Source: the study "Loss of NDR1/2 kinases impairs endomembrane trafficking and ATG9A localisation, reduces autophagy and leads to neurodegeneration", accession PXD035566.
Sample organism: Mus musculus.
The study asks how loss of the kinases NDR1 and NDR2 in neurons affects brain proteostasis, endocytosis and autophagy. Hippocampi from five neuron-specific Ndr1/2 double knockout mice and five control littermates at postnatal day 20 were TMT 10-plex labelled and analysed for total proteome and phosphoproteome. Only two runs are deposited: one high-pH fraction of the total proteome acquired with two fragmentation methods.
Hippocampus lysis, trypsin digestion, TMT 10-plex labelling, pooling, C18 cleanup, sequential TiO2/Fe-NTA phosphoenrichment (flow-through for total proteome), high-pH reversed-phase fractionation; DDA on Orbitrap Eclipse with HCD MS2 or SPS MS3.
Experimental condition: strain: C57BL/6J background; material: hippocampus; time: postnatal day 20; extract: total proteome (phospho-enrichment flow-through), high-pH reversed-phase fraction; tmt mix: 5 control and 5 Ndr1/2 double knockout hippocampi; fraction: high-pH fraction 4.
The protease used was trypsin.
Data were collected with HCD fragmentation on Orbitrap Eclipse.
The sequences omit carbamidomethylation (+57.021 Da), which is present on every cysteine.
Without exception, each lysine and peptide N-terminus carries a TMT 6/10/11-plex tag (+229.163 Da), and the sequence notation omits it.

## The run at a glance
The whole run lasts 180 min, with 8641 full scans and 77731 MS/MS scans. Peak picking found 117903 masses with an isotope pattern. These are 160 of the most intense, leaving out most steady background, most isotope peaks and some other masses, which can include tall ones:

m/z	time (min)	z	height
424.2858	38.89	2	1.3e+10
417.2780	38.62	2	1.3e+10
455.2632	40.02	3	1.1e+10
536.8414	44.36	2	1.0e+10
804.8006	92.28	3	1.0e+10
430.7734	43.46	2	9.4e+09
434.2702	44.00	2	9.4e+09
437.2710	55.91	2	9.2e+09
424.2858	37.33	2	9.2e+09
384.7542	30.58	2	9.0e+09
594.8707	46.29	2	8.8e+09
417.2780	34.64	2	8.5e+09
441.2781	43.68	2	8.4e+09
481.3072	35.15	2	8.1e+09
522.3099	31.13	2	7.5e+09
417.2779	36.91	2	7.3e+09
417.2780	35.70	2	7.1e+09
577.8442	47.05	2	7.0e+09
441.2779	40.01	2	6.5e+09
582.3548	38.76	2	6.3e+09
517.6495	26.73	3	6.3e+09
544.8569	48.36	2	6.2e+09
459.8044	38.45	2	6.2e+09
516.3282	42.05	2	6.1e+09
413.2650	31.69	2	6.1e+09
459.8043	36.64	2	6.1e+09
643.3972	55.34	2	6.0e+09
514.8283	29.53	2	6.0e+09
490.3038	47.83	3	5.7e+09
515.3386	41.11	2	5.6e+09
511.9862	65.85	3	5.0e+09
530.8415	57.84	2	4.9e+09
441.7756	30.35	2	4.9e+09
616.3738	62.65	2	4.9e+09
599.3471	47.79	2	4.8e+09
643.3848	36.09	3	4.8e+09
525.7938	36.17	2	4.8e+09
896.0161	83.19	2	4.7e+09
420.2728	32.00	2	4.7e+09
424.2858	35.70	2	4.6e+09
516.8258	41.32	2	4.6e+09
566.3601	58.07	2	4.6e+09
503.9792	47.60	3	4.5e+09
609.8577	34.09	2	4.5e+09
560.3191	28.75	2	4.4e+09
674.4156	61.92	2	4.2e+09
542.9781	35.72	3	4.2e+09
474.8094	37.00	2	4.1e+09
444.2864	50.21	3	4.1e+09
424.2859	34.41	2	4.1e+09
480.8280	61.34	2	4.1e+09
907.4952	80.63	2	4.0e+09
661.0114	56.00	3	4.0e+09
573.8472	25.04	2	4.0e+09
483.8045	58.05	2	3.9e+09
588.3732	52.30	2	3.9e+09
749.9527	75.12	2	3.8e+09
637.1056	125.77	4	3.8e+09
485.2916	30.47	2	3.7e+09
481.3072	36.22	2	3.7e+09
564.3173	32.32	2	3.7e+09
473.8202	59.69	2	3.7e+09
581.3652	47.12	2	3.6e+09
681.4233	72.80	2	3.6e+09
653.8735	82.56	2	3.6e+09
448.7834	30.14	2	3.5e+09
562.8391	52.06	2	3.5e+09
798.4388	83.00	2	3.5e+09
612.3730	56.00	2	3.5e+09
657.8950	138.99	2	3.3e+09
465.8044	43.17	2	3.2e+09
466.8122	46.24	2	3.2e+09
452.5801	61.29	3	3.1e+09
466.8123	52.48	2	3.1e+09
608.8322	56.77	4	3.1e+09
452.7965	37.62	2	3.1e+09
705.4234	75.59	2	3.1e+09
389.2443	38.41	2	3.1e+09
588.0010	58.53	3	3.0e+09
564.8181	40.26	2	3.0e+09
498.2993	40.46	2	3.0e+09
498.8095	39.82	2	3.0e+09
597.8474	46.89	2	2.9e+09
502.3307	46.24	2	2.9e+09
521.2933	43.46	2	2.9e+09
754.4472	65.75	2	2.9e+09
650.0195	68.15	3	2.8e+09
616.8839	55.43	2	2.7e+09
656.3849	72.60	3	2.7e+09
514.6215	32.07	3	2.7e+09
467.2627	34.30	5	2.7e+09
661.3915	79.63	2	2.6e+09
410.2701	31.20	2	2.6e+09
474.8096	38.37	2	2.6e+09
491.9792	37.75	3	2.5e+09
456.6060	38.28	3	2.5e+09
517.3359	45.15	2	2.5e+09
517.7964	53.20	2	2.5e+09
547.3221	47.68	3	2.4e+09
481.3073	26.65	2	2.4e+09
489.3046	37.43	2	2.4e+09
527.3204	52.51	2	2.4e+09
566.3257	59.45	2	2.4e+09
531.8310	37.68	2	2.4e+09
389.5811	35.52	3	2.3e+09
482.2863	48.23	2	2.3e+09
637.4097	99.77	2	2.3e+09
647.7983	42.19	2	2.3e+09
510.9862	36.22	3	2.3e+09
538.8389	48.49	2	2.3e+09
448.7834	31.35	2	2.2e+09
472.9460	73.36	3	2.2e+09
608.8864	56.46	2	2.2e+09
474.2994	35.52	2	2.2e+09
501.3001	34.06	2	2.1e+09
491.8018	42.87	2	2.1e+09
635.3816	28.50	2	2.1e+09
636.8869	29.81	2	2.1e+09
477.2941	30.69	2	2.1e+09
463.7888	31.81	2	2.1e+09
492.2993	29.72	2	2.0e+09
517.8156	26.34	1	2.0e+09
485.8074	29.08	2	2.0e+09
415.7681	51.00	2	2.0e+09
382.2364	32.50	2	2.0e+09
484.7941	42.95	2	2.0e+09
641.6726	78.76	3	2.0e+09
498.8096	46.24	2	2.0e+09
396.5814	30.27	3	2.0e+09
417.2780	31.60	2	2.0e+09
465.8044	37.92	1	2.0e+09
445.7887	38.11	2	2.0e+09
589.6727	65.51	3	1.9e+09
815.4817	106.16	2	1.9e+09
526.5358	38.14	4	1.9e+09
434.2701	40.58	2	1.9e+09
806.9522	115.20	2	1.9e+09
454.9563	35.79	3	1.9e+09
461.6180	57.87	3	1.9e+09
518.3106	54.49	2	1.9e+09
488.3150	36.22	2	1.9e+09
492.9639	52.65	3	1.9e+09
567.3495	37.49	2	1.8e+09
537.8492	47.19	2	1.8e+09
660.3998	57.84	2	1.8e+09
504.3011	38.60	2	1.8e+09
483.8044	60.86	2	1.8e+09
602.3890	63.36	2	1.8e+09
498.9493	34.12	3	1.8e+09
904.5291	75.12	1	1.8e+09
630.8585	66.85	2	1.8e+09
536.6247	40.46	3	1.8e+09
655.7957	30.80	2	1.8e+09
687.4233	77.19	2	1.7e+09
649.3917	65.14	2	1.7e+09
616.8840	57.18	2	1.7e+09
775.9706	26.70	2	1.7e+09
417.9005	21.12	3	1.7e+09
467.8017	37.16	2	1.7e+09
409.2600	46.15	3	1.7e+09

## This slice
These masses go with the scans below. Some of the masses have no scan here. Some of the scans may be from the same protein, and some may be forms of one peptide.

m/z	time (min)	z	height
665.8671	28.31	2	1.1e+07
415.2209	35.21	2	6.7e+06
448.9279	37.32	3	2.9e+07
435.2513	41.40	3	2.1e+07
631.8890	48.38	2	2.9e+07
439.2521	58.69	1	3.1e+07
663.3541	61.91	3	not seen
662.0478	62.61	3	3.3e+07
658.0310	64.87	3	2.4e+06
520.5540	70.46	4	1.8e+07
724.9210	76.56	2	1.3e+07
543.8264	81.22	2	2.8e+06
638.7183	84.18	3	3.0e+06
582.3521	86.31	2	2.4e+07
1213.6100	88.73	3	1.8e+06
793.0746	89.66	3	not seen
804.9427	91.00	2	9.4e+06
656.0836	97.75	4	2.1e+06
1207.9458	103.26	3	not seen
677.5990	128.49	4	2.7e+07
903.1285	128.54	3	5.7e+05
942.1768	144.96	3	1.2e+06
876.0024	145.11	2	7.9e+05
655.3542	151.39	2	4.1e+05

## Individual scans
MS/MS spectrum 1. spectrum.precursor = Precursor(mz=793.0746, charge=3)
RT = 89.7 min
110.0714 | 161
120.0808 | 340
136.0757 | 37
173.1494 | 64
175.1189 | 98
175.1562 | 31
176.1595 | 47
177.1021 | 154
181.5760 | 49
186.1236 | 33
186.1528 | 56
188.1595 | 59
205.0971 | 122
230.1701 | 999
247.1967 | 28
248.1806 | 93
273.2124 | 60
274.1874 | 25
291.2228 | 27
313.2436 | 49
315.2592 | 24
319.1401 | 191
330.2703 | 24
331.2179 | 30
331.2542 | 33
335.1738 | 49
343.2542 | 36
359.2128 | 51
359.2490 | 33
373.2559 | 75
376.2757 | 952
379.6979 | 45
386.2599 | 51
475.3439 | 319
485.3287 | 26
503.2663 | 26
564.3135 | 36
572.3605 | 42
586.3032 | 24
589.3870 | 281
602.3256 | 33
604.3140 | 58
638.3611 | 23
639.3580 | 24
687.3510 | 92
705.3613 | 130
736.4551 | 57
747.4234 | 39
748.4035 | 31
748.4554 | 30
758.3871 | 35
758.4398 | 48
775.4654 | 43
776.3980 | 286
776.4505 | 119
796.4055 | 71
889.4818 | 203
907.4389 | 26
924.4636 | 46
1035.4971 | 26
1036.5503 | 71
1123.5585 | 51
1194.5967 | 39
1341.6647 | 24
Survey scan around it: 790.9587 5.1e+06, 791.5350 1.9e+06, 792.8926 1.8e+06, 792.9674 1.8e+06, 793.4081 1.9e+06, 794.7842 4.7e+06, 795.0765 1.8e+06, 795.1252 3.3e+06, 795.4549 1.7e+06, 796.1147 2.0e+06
Peptide matches: {"ESGTTALFFAAQQGHNDVVR": 0.99}
What each peak is:
110.07: immonium H
120.08: immonium F
175.12: y1
230.17: tag ion
274.19: y2
331.22: a1
359.21: b1
373.26: y3
503.27: b3
586.30: b4-H2O
602.33: y5
604.31: b4
687.35: b5-H2O
705.36: b5
748.40: a6
758.39: b6-H2O
776.40: b6
796.41: y7
889.48: b7
907.44: y8-NH3
924.46: y8
1035.50: y9-NH3
1036.55: b8
1123.56: y10
1194.60: y11
1341.66: y12

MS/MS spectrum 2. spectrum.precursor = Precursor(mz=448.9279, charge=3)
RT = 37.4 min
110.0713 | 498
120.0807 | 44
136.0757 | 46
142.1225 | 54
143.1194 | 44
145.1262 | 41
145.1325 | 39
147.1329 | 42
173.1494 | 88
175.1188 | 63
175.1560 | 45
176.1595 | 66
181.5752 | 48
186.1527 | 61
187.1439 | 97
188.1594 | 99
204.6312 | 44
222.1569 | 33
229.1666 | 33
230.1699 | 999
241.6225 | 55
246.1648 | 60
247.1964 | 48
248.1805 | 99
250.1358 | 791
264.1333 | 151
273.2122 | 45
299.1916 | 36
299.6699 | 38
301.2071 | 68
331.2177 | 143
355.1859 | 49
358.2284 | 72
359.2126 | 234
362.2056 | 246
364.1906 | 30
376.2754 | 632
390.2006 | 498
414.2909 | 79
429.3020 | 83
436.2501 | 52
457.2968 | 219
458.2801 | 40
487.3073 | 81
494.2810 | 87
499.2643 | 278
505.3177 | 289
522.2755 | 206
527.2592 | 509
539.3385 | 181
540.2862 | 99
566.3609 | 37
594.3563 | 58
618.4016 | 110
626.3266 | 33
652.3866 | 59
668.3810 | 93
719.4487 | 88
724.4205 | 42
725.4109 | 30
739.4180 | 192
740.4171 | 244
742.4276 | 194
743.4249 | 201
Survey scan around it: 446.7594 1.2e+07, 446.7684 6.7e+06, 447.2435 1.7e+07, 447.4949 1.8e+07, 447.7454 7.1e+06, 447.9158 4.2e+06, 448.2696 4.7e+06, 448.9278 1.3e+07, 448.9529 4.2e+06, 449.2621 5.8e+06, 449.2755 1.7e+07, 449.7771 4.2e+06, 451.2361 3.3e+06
Peptide matches: {"CHVTIEK": 0.99}
What each peak is:
110.07: immonium H
230.17: tag ion
264.13: b2++
355.19: b4-H2O++
362.21: a1
364.19: b4++
376.28: y1
390.20: b1
487.31: y2-H2O
499.26: a2
505.32: y2
527.26: b2
618.40: y3
626.33: b3
719.45: y4

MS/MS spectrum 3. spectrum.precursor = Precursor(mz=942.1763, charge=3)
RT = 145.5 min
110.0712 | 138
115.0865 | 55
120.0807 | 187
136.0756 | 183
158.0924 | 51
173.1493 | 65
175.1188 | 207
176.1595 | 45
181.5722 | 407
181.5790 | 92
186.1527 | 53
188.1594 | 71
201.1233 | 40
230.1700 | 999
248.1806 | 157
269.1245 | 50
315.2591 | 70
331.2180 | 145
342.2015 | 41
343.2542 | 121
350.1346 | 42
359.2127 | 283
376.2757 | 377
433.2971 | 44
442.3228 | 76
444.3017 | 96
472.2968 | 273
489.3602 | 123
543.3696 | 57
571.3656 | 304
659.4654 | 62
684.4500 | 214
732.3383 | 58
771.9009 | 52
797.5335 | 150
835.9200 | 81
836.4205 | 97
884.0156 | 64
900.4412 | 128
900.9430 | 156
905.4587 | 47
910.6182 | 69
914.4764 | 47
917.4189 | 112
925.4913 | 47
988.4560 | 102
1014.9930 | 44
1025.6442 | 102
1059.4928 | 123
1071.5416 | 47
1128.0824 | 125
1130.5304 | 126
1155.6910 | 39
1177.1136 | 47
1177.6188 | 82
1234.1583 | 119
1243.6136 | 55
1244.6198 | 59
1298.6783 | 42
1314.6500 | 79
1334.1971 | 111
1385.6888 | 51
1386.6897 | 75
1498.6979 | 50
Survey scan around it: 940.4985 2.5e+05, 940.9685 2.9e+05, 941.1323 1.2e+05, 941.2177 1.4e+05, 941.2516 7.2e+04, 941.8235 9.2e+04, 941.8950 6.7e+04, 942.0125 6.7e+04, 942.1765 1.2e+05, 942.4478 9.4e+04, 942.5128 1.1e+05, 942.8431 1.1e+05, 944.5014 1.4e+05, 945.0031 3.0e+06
Peptide matches: {"ELVLLLDEERAALAAAGGAGGGGGGAGSR": 0.99}
What each peak is:
158.09: y1-NH3
175.12: y1
230.17: tag ion
331.22: a1
342.20: LLD internal
359.21: b1
444.30: a2
472.30: b2
543.37: a3
571.37: b3
684.45: b4
732.34: y10
797.53: b5
835.92: y21++
836.42: y21++ isotope
900.44: y22++
900.94: y22++ isotope
910.62: b6
917.42: y13
988.46: y14
1025.64: b7
1059.49: y15
1130.53: y16
1177.11: y27++
1177.62: y27++ isotope
1243.61: y17
1244.62: y17 isotope
1314.65: y18
1385.69: y19
1386.69: y19 isotope

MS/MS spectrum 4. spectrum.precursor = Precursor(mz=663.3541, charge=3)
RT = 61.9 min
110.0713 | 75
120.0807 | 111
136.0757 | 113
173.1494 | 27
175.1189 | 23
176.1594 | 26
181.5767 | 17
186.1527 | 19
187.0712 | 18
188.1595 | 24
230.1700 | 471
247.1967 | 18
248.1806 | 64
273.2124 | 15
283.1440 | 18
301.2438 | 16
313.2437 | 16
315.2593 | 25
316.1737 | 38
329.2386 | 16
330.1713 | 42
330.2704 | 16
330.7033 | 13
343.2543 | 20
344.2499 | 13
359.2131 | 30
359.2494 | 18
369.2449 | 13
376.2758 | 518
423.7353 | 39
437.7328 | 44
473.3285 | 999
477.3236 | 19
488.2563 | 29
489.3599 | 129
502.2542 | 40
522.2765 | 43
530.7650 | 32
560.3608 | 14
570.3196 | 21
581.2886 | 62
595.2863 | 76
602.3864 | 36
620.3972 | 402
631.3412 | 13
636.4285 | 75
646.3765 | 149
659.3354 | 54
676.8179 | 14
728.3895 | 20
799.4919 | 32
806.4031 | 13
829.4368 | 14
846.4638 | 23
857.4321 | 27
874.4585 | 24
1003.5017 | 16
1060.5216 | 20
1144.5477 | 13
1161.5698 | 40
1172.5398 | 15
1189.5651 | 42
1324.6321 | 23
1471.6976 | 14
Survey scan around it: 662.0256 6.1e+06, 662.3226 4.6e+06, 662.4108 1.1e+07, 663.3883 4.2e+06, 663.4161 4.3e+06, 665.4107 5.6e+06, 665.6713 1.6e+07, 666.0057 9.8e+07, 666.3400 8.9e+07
Peptide matches: {"RSNTGEEGEYFLK": 0.99}
What each peak is:
120.08: immonium F
136.08: immonium Y
230.17: tag ion
359.25: y1-NH3
376.28: y1
437.73: b6++
489.36: y2
502.25: b7++
530.77: b8++
570.32: b3-NH3
595.29: b9++
636.43: y3
676.82: b10++
728.39: b5-NH3
799.49: y4
846.46: a6
857.43: b6-NH3
874.46: b6
1003.50: b7
1060.52: b8
1161.57: a9
1172.54: b9-NH3
1189.57: b9

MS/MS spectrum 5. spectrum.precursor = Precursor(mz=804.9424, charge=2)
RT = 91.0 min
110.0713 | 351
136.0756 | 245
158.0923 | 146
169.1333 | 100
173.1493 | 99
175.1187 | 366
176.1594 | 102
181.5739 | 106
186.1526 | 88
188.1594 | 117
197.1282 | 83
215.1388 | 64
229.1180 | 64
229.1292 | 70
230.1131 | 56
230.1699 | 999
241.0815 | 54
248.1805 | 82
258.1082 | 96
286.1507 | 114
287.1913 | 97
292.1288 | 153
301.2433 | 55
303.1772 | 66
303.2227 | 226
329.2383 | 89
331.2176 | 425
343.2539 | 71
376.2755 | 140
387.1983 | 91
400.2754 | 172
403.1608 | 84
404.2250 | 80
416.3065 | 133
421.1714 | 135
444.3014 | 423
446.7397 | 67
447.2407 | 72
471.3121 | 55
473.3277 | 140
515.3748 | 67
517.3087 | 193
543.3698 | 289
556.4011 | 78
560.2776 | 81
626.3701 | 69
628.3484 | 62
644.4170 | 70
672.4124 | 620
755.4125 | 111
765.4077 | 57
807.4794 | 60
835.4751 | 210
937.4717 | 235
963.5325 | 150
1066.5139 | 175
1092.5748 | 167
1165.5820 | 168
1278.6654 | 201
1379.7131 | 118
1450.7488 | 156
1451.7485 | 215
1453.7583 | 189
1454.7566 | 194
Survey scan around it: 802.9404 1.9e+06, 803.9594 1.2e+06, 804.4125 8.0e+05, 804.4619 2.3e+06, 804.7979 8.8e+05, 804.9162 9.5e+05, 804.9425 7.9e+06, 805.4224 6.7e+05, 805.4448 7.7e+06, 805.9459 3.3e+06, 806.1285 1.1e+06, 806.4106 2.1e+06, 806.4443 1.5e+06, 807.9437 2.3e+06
Peptide matches: {"TLVEYQELTGAR": 0.99}
What each peak is:
136.08: immonium Y
158.09: y1-NH3
175.12: y1
197.13: LT-H2O internal
215.14: LT internal
229.12: VE internal
229.13: y2-NH3
230.11: TGA internal
230.17: tag ion
258.11: QE internal
286.15: y3-NH3
292.13: YQ internal
303.18: y3
303.22: a1
331.22: b1
387.20: y4-NH3
403.16: EYQ-H2O internal
404.23: y4
416.31: a2
421.17: EYQ internal
444.30: b2
515.37: a3
517.31: y5
543.37: b3
644.42: a4
672.41: b4
807.48: a5
835.48: b5
937.47: y8
963.53: b6
1066.51: y9
1092.57: b7
1165.58: y10
1278.67: y11

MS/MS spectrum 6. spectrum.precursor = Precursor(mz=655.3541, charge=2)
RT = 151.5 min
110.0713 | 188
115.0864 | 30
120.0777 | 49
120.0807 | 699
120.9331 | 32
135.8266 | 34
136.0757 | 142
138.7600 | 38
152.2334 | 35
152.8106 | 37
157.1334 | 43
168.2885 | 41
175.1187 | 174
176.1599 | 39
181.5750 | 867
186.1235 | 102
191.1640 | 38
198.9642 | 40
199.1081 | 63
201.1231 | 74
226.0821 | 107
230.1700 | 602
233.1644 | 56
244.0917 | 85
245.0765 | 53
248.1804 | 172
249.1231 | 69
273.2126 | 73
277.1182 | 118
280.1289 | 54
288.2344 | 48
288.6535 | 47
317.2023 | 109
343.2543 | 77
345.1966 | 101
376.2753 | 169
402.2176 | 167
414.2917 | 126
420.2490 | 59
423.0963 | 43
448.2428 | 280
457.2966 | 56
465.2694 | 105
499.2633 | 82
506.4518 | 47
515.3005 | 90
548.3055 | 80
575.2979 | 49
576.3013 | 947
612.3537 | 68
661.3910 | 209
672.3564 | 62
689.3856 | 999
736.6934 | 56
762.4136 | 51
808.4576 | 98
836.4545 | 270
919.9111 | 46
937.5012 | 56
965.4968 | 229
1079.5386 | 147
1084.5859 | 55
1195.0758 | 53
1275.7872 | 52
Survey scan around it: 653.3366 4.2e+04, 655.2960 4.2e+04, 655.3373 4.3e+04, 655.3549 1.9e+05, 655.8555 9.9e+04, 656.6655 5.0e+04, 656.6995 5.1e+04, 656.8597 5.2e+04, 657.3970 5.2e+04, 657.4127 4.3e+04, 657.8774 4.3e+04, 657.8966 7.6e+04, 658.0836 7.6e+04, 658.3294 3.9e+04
Peptide matches: {"SMQLFENVI": 0.98}
What each peak is:
120.08: immonium F
226.08: EN-H2O internal
230.17: tag ion
244.09: EN internal
249.12: FE-CO internal
277.12: FE internal
317.20: b1
420.25: a2
448.24: b2
548.31: a3
576.30: b3
661.39: a4
672.36: b4-NH3
689.39: b4
808.46: a5
836.45: b5
937.50: a6
965.50: b6
1079.54: b7

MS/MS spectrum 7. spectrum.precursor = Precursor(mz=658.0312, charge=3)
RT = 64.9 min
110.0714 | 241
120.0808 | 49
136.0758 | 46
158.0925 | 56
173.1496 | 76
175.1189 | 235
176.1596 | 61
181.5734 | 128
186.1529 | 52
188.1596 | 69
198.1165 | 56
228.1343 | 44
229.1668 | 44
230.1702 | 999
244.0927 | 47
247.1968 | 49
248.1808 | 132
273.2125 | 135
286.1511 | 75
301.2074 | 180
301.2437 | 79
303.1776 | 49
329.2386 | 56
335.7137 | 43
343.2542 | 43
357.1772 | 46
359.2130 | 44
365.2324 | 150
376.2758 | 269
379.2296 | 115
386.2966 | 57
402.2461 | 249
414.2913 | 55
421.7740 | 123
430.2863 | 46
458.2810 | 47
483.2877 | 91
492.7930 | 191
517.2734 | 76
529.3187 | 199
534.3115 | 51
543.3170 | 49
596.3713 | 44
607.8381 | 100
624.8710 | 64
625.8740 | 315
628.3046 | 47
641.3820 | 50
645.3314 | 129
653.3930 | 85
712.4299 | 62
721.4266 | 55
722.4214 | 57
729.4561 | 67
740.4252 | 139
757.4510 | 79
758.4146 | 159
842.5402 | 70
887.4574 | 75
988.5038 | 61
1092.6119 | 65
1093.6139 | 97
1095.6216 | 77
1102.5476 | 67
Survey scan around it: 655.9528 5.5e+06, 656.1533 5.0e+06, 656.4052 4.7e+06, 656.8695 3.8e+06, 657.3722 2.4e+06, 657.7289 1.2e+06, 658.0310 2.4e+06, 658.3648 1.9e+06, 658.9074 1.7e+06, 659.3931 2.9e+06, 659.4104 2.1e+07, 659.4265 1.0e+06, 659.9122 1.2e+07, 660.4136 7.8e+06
Peptide matches: {"RNLGSINTELQDVQR": 0.99}
What each peak is:
158.09: y1-NH3
175.12: y1
230.17: tag ion
286.15: y2-NH3
303.18: y2
335.71: b4++
357.18: LQD internal
379.23: b5++
402.25: y3
483.29: b2-NH3
492.79: b7++
517.27: y4
534.31: b8-H2O++
543.32: b8++
596.37: b3-NH3
607.84: b9++
628.30: y5-NH3
645.33: y5
653.39: b4-NH3
729.46: a5
740.43: b5-NH3
757.45: b5
758.41: y6
887.46: y7
988.50: y8
1102.55: y9

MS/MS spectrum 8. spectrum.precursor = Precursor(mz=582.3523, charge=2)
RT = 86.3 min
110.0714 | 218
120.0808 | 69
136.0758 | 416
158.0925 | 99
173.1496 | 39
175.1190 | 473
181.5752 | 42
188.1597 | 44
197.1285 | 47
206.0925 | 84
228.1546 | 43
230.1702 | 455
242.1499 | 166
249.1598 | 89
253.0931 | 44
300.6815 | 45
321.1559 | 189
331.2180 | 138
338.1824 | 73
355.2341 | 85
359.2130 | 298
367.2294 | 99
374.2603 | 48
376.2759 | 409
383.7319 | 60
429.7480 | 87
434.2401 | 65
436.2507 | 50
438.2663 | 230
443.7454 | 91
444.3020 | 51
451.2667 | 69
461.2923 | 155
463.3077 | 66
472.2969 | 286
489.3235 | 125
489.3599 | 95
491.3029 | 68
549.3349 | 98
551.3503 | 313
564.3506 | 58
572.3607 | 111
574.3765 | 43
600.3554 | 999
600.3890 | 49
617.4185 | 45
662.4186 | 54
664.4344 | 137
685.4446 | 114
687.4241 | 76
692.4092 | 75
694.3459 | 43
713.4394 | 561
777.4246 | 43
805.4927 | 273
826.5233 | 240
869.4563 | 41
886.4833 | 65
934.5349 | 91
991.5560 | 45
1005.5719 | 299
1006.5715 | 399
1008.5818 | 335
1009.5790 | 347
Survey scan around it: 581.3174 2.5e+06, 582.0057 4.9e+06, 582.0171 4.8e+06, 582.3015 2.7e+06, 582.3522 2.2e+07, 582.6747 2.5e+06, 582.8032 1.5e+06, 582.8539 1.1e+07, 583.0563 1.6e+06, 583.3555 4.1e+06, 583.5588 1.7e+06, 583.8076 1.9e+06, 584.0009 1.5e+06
Peptide matches: {"ELQILYR": 0.99}
What each peak is:
136.08: immonium Y
158.09: y1-NH3
175.12: y1
230.17: tag ion
242.15: LQ internal
321.16: y2-NH3
331.22: a1
338.18: y2
355.23: LQI internal
359.21: b1
434.24: y3-NH3
444.30: a2
451.27: y3
472.30: b2
564.35: y4
572.36: a3
600.36: b3
685.44: a4
692.41: y5
713.44: b4
805.49: y6
826.52: b5

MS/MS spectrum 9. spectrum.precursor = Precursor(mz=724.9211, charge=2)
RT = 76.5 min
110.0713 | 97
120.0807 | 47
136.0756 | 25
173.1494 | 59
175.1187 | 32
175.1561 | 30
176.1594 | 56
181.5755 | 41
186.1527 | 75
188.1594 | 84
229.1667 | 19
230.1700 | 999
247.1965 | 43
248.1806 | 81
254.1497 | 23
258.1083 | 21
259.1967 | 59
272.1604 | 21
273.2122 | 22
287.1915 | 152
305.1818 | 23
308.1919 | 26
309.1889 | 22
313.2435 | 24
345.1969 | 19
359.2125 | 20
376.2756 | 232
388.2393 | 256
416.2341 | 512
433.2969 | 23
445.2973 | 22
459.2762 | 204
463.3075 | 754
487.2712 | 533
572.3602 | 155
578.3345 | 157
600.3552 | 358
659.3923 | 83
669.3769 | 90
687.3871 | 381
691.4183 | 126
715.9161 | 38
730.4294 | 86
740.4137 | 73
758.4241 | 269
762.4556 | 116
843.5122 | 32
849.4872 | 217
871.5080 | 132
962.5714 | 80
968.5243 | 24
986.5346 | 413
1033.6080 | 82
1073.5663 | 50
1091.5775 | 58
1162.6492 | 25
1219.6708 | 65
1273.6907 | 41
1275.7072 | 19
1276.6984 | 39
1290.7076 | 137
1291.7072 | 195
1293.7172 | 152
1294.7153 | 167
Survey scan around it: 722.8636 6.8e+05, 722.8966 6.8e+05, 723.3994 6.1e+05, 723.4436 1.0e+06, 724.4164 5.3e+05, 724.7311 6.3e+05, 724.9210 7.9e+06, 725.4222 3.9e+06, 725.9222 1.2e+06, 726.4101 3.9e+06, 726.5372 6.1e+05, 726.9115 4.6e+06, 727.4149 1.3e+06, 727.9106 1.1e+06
Peptide matches: {"GEALSALDSK": 0.99}
What each peak is:
230.17: tag ion
254.15: ALS-H2O internal
259.20: a1
272.16: ALS internal
287.19: b1
376.28: y1
388.24: a2
416.23: b2
445.30: y2-H2O
459.28: a3
463.31: y2
487.27: b3
572.36: a4
578.33: y3
600.36: b4
659.39: a5
669.38: b5-H2O
687.39: b5
691.42: y4
715.92: precursor-H2O++
730.43: a6
740.41: b6-H2O
758.42: b6
762.46: y5
843.51: a7
849.49: y6
871.51: b7
962.57: y7
968.52: b8-H2O
986.53: b8
1033.61: y8
1073.57: b9
1162.65: y9

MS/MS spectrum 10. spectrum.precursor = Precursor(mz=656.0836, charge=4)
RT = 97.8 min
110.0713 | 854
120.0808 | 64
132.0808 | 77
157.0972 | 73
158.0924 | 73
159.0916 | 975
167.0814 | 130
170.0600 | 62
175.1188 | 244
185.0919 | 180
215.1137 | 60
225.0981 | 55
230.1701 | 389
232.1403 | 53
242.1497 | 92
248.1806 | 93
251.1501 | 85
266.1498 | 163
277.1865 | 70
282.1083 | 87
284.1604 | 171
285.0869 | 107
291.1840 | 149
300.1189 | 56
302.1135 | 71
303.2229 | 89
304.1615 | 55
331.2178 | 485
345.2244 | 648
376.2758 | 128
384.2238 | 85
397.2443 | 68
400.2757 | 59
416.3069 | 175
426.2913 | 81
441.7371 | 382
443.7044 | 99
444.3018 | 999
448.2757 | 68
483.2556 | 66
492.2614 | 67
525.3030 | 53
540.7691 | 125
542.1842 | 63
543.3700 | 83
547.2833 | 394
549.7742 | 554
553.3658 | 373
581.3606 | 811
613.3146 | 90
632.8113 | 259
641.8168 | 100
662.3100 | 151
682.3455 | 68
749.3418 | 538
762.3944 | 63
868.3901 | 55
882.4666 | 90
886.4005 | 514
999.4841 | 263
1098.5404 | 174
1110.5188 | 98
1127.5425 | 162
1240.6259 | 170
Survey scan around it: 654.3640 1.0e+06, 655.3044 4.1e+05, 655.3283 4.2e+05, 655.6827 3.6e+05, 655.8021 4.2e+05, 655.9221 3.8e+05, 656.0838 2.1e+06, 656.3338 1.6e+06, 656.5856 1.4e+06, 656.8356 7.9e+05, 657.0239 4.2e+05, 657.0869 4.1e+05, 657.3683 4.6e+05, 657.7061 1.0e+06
Peptide matches: {"TLHWDTDPSVLQLHSDSDLGR": 0.99}
What each peak is:
110.07: immonium H
157.10: PS-CO internal
158.09: y1-NH3
159.09: immonium W
167.08: PS-H2O internal
175.12: y1
185.09: PS internal
215.11: y2-NH3
225.10: HS internal
230.17: tag ion
232.14: y2
242.15: LQ internal
251.15: LH internal
266.15: PSV-H2O internal
282.11: DPS-H2O internal
284.16: PSV internal
291.18: b3++
300.12: DPS internal
302.11: WD internal
303.22: a1
331.22: b1
345.22: y3
384.22: b4++
397.24: PSVL internal
416.31: a2
426.29: b2-H2O
441.74: b5++
443.70: y8++
444.30: b2
483.26: b6-H2O++
492.26: b6++
525.30: PSVLQ internal
540.77: b7-H2O++
547.28: y5
549.77: b7++
553.37: a3
581.36: b3
632.81: b9-H2O++
641.82: b9++
662.31: y6
682.35: b10-H2O++
749.34: y7
762.39: y14++
868.39: y8-H2O
882.47: b5
886.40: y8
999.48: y9
1098.54: b7
1110.52: y10-NH3
1127.54: y10
1240.63: y11

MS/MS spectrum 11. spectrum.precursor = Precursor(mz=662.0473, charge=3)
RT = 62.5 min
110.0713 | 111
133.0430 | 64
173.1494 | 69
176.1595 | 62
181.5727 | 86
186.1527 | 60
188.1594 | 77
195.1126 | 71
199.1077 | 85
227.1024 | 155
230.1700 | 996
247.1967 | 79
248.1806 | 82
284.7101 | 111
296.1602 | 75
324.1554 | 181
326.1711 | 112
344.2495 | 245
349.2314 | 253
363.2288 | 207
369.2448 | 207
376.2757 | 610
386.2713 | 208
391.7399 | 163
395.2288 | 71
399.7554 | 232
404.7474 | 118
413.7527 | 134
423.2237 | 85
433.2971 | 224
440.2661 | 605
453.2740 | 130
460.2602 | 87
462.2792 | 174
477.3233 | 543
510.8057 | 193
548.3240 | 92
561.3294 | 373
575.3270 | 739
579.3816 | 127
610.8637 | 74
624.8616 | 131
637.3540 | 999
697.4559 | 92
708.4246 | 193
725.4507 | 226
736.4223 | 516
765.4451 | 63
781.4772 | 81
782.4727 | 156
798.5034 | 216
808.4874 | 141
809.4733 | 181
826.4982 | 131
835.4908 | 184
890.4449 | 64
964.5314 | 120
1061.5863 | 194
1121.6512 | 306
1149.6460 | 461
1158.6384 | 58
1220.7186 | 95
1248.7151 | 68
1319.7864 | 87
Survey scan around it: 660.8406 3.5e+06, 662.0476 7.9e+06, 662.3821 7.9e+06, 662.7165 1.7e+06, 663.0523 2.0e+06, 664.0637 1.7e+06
Peptide matches: {"RPLETPPEVVCTK": 0.99}
What each peak is:
133.04: immonium C(cam)
195.11: PP internal
199.11: TP internal
227.10: PE internal
230.17: tag ion
296.16: TPP internal
324.16: PPE internal
326.17: PEV internal
363.23: b4++
376.28: y1
386.27: b1
404.75: b5-H2O++
413.75: b5++
423.22: PPEV internal
453.27: b6-H2O++
462.28: b6++
477.32: y2
510.81: b7++
575.33: b8++
579.38: b3-NH3
624.86: b9++
637.35: y3
697.46: a4
708.42: b4-NH3
725.45: b4
736.42: y4
798.50: a5
808.49: b5-H2O
809.47: b5-NH3
826.50: b5
835.49: y5
964.53: y6
1061.59: y7
1121.65: a8
1149.65: b8
1158.64: y8
1220.72: a9
1248.72: b9

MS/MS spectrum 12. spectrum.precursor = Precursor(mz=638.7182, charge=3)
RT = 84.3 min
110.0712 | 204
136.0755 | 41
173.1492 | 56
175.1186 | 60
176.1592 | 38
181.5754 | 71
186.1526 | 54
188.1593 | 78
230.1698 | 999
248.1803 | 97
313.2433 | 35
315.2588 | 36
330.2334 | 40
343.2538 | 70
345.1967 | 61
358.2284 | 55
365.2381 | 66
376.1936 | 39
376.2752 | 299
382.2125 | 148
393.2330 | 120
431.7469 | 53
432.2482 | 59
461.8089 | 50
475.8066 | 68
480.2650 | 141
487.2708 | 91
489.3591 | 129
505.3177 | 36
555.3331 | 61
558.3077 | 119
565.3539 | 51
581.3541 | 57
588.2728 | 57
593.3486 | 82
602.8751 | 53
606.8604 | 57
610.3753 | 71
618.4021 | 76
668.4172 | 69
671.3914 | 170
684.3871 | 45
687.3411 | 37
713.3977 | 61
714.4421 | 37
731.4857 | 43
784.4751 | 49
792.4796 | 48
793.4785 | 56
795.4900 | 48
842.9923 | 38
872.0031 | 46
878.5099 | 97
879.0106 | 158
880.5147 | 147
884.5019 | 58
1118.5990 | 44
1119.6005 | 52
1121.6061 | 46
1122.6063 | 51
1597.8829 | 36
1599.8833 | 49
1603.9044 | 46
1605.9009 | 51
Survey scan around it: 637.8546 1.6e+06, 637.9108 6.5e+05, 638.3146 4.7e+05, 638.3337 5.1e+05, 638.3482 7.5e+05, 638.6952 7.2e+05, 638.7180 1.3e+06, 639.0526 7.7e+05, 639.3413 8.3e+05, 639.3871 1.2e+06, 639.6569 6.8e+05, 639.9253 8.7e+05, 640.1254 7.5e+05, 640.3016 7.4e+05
Peptide matches: {"QEALLRENLELK": 0.99}
What each peak is:
230.17: tag ion
330.23: a1
358.23: b1
376.28: y1
487.27: b2
489.36: y2
558.31: b3
618.40: y3
671.39: b4
713.40: b10++
714.44: y10++
731.49: y4
784.48: b5

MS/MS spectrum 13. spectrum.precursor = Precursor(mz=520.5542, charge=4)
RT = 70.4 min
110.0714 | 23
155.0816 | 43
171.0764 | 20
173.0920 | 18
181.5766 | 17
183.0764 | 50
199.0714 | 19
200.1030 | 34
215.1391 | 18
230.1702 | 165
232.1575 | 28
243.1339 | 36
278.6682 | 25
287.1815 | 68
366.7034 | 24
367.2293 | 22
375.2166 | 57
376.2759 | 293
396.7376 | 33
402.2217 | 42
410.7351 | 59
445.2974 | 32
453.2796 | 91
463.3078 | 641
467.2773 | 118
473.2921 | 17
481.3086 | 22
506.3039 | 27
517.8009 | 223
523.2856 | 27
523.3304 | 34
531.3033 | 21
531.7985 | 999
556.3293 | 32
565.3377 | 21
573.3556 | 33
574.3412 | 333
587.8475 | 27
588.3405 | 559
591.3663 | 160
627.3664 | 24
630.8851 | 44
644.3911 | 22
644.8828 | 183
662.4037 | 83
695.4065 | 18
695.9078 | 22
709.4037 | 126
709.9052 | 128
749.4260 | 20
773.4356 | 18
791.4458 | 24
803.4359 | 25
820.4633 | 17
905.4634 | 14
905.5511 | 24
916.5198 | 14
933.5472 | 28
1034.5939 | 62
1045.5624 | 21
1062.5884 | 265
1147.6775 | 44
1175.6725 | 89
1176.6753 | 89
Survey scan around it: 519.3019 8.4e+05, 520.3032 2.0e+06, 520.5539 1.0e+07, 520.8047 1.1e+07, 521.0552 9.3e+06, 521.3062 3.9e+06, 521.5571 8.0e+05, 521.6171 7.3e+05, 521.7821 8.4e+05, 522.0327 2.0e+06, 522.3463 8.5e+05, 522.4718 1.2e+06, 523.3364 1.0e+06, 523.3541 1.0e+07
Peptide matches: {"HRPEALELLEAQSK": 0.99}
What each peak is:
110.07: immonium H
200.10: AQ internal
215.14: LE-CO internal
230.17: tag ion
232.16: y2++
243.13: LE internal
287.18: y3-H2O++
366.70: b4-NH3++
367.23: b1
375.22: b4++
376.28: y1
402.22: b5-NH3++
410.74: b5++
445.30: y2-H2O
463.31: y2
467.28: b6++
506.30: b2-NH3
523.29: b7-NH3++
523.33: b2
531.80: b7++
573.36: y3-H2O
574.34: y3-NH3
588.34: b8++
591.37: y3
644.39: y4-H2O
644.88: b9++
662.40: y4
709.40: b10++
709.91: b10++ isotope
749.43: b4
773.44: y5-H2O
791.45: y5
803.44: b5-NH3
820.46: b5
905.55: a6
916.52: b6-NH3
933.55: b6
1034.59: a7
1045.56: b7-NH3
1062.59: b7
1147.68: a8
1175.67: b8
1176.68: b8 isotope

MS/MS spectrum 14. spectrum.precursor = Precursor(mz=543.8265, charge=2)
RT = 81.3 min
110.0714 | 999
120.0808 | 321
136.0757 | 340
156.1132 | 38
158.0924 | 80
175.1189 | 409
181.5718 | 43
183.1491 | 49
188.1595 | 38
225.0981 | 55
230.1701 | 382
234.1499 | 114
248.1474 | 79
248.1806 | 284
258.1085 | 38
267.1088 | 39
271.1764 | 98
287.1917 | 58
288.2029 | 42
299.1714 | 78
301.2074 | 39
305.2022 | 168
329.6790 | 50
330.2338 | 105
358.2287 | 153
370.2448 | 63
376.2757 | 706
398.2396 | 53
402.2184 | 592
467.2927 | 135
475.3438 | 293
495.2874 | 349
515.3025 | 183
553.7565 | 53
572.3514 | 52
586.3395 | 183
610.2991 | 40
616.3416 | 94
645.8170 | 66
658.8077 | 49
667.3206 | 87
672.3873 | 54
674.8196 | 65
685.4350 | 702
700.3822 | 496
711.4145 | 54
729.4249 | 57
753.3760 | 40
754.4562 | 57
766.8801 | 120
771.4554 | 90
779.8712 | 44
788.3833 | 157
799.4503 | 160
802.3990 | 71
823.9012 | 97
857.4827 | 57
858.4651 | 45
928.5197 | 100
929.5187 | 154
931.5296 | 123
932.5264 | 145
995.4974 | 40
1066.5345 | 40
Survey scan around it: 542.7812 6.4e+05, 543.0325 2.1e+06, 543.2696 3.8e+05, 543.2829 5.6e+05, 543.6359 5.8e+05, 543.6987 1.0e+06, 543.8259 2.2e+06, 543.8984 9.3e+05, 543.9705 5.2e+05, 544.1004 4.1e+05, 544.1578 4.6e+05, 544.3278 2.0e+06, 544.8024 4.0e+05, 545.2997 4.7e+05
Peptide matches: none found

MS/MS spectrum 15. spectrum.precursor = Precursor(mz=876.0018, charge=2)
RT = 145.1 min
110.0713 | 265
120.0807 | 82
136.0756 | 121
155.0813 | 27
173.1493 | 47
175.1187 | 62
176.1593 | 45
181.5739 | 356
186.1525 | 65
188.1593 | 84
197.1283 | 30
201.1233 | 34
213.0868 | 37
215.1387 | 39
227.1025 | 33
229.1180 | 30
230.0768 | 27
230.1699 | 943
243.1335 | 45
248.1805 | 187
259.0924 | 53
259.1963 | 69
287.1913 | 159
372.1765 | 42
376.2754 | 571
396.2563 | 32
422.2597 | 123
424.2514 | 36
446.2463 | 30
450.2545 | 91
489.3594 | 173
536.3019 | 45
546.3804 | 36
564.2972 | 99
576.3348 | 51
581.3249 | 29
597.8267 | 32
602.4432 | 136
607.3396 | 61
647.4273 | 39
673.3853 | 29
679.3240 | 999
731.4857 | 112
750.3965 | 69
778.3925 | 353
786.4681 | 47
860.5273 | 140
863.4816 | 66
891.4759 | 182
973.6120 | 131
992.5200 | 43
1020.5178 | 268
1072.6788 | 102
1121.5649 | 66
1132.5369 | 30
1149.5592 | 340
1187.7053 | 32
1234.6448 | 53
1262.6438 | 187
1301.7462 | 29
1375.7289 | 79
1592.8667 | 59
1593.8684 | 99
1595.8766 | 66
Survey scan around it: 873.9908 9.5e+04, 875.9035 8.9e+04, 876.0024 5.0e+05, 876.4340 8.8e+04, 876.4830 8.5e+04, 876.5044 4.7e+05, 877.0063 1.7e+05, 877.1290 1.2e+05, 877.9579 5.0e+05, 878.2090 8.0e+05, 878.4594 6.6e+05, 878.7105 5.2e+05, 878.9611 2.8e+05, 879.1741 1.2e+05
Peptide matches: {"GYNDVIEELLK": 0.99}
What each peak is:
136.08: immonium Y
215.14: IE-CO internal
230.08: ND internal
230.17: tag ion
243.13: IE internal
259.09: EE internal
259.20: a1
287.19: b1
372.18: IEE internal
376.28: y1
422.26: a2
450.25: b2
489.36: y2
536.30: a3
564.30: b3
602.44: y3
679.32: b4
731.49: y4
750.40: a5
778.39: b5
860.53: y5
863.48: a6
891.48: b6
973.61: y6
992.52: a7
1020.52: b7
1072.68: y7
1121.56: a8
1132.54: b8-NH3
1149.56: b8
1187.71: y8
1234.64: a9
1262.64: b9
1301.75: y9
1375.73: b10

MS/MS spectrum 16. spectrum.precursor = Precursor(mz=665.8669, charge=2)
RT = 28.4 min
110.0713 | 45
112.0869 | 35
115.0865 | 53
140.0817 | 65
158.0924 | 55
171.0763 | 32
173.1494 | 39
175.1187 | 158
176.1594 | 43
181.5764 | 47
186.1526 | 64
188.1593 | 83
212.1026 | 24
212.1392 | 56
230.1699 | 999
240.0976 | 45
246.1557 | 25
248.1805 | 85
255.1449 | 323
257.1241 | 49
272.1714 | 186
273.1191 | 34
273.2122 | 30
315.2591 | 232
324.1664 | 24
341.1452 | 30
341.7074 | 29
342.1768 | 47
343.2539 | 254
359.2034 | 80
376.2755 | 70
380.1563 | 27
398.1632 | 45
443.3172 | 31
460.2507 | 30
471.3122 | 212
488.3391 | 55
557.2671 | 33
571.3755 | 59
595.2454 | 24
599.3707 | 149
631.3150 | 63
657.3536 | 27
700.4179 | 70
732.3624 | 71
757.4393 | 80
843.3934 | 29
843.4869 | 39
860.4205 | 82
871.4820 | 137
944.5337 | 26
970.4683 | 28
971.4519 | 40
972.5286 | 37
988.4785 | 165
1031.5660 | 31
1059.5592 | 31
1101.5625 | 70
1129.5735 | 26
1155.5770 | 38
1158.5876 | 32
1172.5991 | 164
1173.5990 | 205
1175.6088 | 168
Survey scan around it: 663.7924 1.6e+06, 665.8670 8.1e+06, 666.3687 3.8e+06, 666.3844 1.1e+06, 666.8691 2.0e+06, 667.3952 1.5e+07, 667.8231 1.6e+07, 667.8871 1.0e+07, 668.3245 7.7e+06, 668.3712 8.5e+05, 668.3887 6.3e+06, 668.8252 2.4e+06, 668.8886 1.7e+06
Peptide matches: {"IQQTGNTSPR": 0.99}
What each peak is:
112.09: immonium R-NH3
158.09: y1-NH3
175.12: y1
230.17: tag ion
255.14: y2-NH3
257.12: QQ internal
272.17: y2
273.12: TGN internal
315.26: a1
342.18: y3-NH3
343.25: b1
359.20: y3
443.32: a2
460.25: y4
471.31: b2
557.27: y5-NH3
571.38: a3
599.37: b3
631.32: y6
657.35: precursor-NH3++
700.42: b4
732.36: y7
757.44: b5
843.39: y8-NH3
843.49: a6
860.42: y8
871.48: b6
944.53: a7
970.47: y9-H2O
971.45: y9-NH3
972.53: b7
988.48: y9
1031.57: a8
1059.56: b8

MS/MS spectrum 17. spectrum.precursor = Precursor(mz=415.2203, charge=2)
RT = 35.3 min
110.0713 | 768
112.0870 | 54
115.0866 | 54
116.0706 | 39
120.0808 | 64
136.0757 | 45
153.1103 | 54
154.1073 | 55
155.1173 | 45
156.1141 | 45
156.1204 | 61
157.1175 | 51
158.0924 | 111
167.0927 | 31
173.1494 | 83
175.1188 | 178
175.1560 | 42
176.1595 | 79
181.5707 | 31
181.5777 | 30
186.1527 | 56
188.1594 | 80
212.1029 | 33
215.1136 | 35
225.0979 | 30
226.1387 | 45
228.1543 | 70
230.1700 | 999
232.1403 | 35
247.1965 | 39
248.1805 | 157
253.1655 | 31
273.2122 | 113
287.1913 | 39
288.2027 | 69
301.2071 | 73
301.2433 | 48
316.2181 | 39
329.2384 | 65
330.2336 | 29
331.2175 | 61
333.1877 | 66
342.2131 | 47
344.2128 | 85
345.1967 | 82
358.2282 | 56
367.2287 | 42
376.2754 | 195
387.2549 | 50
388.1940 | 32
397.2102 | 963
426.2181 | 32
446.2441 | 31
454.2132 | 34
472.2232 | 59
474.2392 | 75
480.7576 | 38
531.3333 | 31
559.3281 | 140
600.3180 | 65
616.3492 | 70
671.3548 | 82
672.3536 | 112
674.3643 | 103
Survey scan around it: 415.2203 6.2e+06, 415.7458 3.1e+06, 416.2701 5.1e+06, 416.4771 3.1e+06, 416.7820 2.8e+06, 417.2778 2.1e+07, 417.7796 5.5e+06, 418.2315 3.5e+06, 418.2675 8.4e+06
Peptide matches: no reliable match

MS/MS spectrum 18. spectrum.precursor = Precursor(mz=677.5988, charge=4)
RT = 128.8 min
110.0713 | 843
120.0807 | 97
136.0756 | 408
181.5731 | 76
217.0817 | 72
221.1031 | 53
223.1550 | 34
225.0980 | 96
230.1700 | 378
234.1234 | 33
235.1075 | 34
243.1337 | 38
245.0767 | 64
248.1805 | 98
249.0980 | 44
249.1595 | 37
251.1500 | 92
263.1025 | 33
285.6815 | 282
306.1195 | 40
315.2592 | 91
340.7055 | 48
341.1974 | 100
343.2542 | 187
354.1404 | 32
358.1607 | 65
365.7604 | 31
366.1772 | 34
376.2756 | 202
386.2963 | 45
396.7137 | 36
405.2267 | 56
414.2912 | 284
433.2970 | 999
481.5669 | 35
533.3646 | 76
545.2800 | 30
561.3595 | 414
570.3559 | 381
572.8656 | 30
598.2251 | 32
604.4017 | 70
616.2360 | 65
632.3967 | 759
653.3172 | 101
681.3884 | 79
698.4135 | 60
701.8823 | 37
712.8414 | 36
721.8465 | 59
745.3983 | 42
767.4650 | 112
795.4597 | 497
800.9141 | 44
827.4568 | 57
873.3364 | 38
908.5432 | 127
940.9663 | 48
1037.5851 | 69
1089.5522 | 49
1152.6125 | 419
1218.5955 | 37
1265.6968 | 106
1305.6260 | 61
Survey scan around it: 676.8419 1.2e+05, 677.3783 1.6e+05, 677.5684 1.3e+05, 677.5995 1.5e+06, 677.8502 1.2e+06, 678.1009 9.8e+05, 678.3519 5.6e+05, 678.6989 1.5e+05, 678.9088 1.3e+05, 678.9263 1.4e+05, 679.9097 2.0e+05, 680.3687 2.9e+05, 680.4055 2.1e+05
Peptide matches: {"LAFAYLEDLHSEFDEQHGK": 0.99}
What each peak is:
110.07: immonium H
120.08: immonium F
136.08: immonium Y
217.08: SE internal
223.16: LH-CO internal
225.10: HS internal
230.17: tag ion
235.11: AY internal
243.13: LE internal
245.08: ED internal
251.15: LH internal
263.10: FD internal
285.68: y3++
315.26: a1
341.20: y4-NH3++
343.25: b1
354.14: HSE internal
358.16: LED internal
366.18: DLH internal
376.28: y1
386.30: a2
405.23: y5-H2O++
414.29: b2
433.30: y2
481.57: y10+++
533.36: a3
545.28: y7++
561.36: b3
570.36: y3
604.40: a4
632.40: b4
653.32: y9++
681.39: y4-NH3
698.41: y4
701.88: b10++
712.84: y10-H2O++
721.85: y10++
745.40: b11++
767.47: a5
795.46: b5
800.91: b12-H2O++
827.46: y5
908.54: b6
940.97: b14++
1037.59: b7
1089.55: y7
1152.61: b8
1218.60: y8
1265.70: b9
1305.63: y9

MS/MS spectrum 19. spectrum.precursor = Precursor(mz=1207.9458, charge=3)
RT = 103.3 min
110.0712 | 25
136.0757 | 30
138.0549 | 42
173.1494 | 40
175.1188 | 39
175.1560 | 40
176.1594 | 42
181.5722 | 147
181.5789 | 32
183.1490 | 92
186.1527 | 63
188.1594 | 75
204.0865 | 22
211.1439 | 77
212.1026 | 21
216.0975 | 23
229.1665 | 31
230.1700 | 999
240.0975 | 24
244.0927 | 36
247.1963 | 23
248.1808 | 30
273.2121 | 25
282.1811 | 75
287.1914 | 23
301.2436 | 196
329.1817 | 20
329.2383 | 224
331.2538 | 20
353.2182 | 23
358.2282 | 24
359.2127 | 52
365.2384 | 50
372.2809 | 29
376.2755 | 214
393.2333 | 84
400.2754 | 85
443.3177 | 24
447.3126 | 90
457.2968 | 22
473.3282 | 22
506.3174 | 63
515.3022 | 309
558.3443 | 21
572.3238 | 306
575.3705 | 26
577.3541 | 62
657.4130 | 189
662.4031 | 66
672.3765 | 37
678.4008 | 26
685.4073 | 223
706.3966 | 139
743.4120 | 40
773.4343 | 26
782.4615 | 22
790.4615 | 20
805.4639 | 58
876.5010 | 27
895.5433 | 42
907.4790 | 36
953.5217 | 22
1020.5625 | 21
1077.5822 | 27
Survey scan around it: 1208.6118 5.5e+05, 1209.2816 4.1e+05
Peptide matches: {"VADGLPLAASMQEDEQSGRDLQQYQSQAK": 0.90}
What each peak is:
136.08: immonium Y
230.17: tag ion
244.09: ADG internal
282.18: PLA internal
301.24: a1
329.24: b1
353.22: PLAA internal
372.28: a2
376.28: y1
400.28: b2
447.31: y2
515.30: b3
558.34: y3-NH3
572.32: b4
575.37: y3
657.41: a5
662.40: y4
685.41: b5
773.43: y5-NH3
782.46: b6
790.46: y5
895.54: b7
953.52: y6

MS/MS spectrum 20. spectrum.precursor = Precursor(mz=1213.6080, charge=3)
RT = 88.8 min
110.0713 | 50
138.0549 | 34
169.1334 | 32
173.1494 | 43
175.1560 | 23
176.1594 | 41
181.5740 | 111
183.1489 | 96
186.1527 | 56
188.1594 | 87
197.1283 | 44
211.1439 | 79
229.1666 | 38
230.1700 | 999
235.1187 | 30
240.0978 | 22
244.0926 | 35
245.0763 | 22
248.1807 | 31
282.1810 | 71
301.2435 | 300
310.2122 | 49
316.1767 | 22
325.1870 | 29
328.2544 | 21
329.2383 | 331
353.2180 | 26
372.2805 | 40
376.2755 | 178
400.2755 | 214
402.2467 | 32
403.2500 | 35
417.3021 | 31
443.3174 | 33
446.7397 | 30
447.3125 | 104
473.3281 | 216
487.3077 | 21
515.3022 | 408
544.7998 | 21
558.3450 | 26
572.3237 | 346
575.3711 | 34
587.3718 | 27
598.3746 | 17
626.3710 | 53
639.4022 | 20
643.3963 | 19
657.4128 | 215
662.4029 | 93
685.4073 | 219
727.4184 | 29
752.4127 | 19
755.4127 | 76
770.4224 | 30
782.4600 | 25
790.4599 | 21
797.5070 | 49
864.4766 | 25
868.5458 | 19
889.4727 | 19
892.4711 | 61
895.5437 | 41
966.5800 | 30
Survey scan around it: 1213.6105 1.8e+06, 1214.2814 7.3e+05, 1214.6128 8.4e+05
Peptide matches: {"VADGLPLAASM(+15.99)QEDEQSGRDLQQYQSQAK isolated at M+1": 0.80, "something unlisted": 0.20}
What each peak is:
183.15: LP-CO internal
211.14: LP internal
230.17: tag ion
244.09: ADG internal
245.08: ED internal
282.18: PLA internal
301.24: a1
329.24: b1
353.22: PLAA internal
372.28: a2
376.28: y1
400.28: b2
447.31: y2
487.31: a3
515.30: b3
558.35: y3-NH3
572.32: b4
575.37: y3
657.41: a5
662.40: y4
685.41: b5
782.46: b6
790.46: y5
895.54: b7
966.58: b8

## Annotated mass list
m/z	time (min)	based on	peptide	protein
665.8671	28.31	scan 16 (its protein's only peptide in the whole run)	IQQTGNTSPR	Csnk1e (rests on one peptide)
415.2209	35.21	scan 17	unassigned	-
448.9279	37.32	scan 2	CHVTIEK	Arih1
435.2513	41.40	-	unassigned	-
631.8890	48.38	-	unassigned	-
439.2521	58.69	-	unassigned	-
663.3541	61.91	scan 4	RSNTGEEGEYFLK	Nova2
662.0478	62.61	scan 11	RPLETPPEVVCTK	Nova2
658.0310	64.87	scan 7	RNLGSINTELQDVQR	Sec22b
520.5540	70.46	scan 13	HRPEALELLEAQSK	Kcnip4
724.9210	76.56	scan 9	GEALSALDSK	Sec22b
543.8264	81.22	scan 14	unassigned	-
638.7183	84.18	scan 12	QEALLRENLELK	Ccdc85c
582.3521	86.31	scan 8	ELQILYR	Kcnip4
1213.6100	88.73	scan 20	VADGLPLAASM(+15.99)QEDEQSGRDLQQYQSQAK isolated at M+1 (uncertain)	Sec22b, if the peptide is right
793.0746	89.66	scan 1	ESGTTALFFAAQQGHNDVVR	Ankrd29
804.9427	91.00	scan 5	TLVEYQELTGAR	Nova2 (or a close relative)
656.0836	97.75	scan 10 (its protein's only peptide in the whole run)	TLHWDTDPSVLQLHSDSDLGR	Dync1i2 (rests on one peptide)
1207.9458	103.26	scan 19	VADGLPLAASMQEDEQSGRDLQQYQSQAK	Sec22b
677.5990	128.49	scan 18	LAFAYLEDLHSEFDEQHGK	Sec22b
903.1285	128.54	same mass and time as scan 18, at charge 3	LAFAYLEDLHSEFDEQHGK	Sec22b
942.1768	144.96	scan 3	ELVLLLDEERAALAAAGGAGGGGGGAGSR	Ccdc85c
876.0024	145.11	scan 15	GYNDVIEELLK	Ankrd29
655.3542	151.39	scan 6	SMQLFENVI	Kcnip4 (or a close relative)

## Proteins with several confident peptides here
- Scans 1 and 15: 2 peptides of Ankyrin repeat domain 29 (Ankrd29, D3YVV3). These scans cover residues 77-96 and 222-232 of its 309 residues.
- Scans 3 and 12: 2 peptides of Coiled-coil domain-containing protein 85C (Ccdc85c, E9Q6B2). These scans cover residues 138-178 of its 420 residues.
- Scans 4, 5 and 11: 3 peptides of RNA-binding protein Nova-2 (Nova2, A0A1W2P872). These scans cover residues 11-36 and 428-439 of its 492 residues. 1 of the peptides could also come from a close relative.
- Scans 6, 8 and 13: 3 peptides of Kv channel-interacting protein 4 (Kcnip4, Q6PHZ8). These scans cover residues 68-81, 86-92 and 242-250 of its 250 residues. 1 of the peptides could also come from a close relative.
- Scans 7, 9, 18 and 19: 4 peptides of Vesicle-trafficking protein SEC22b (Sec22b, O08547). These scans cover residues 10-38, 83-101, 133-147 and 160-169 of its 215 residues. Scan 20 may belong here too.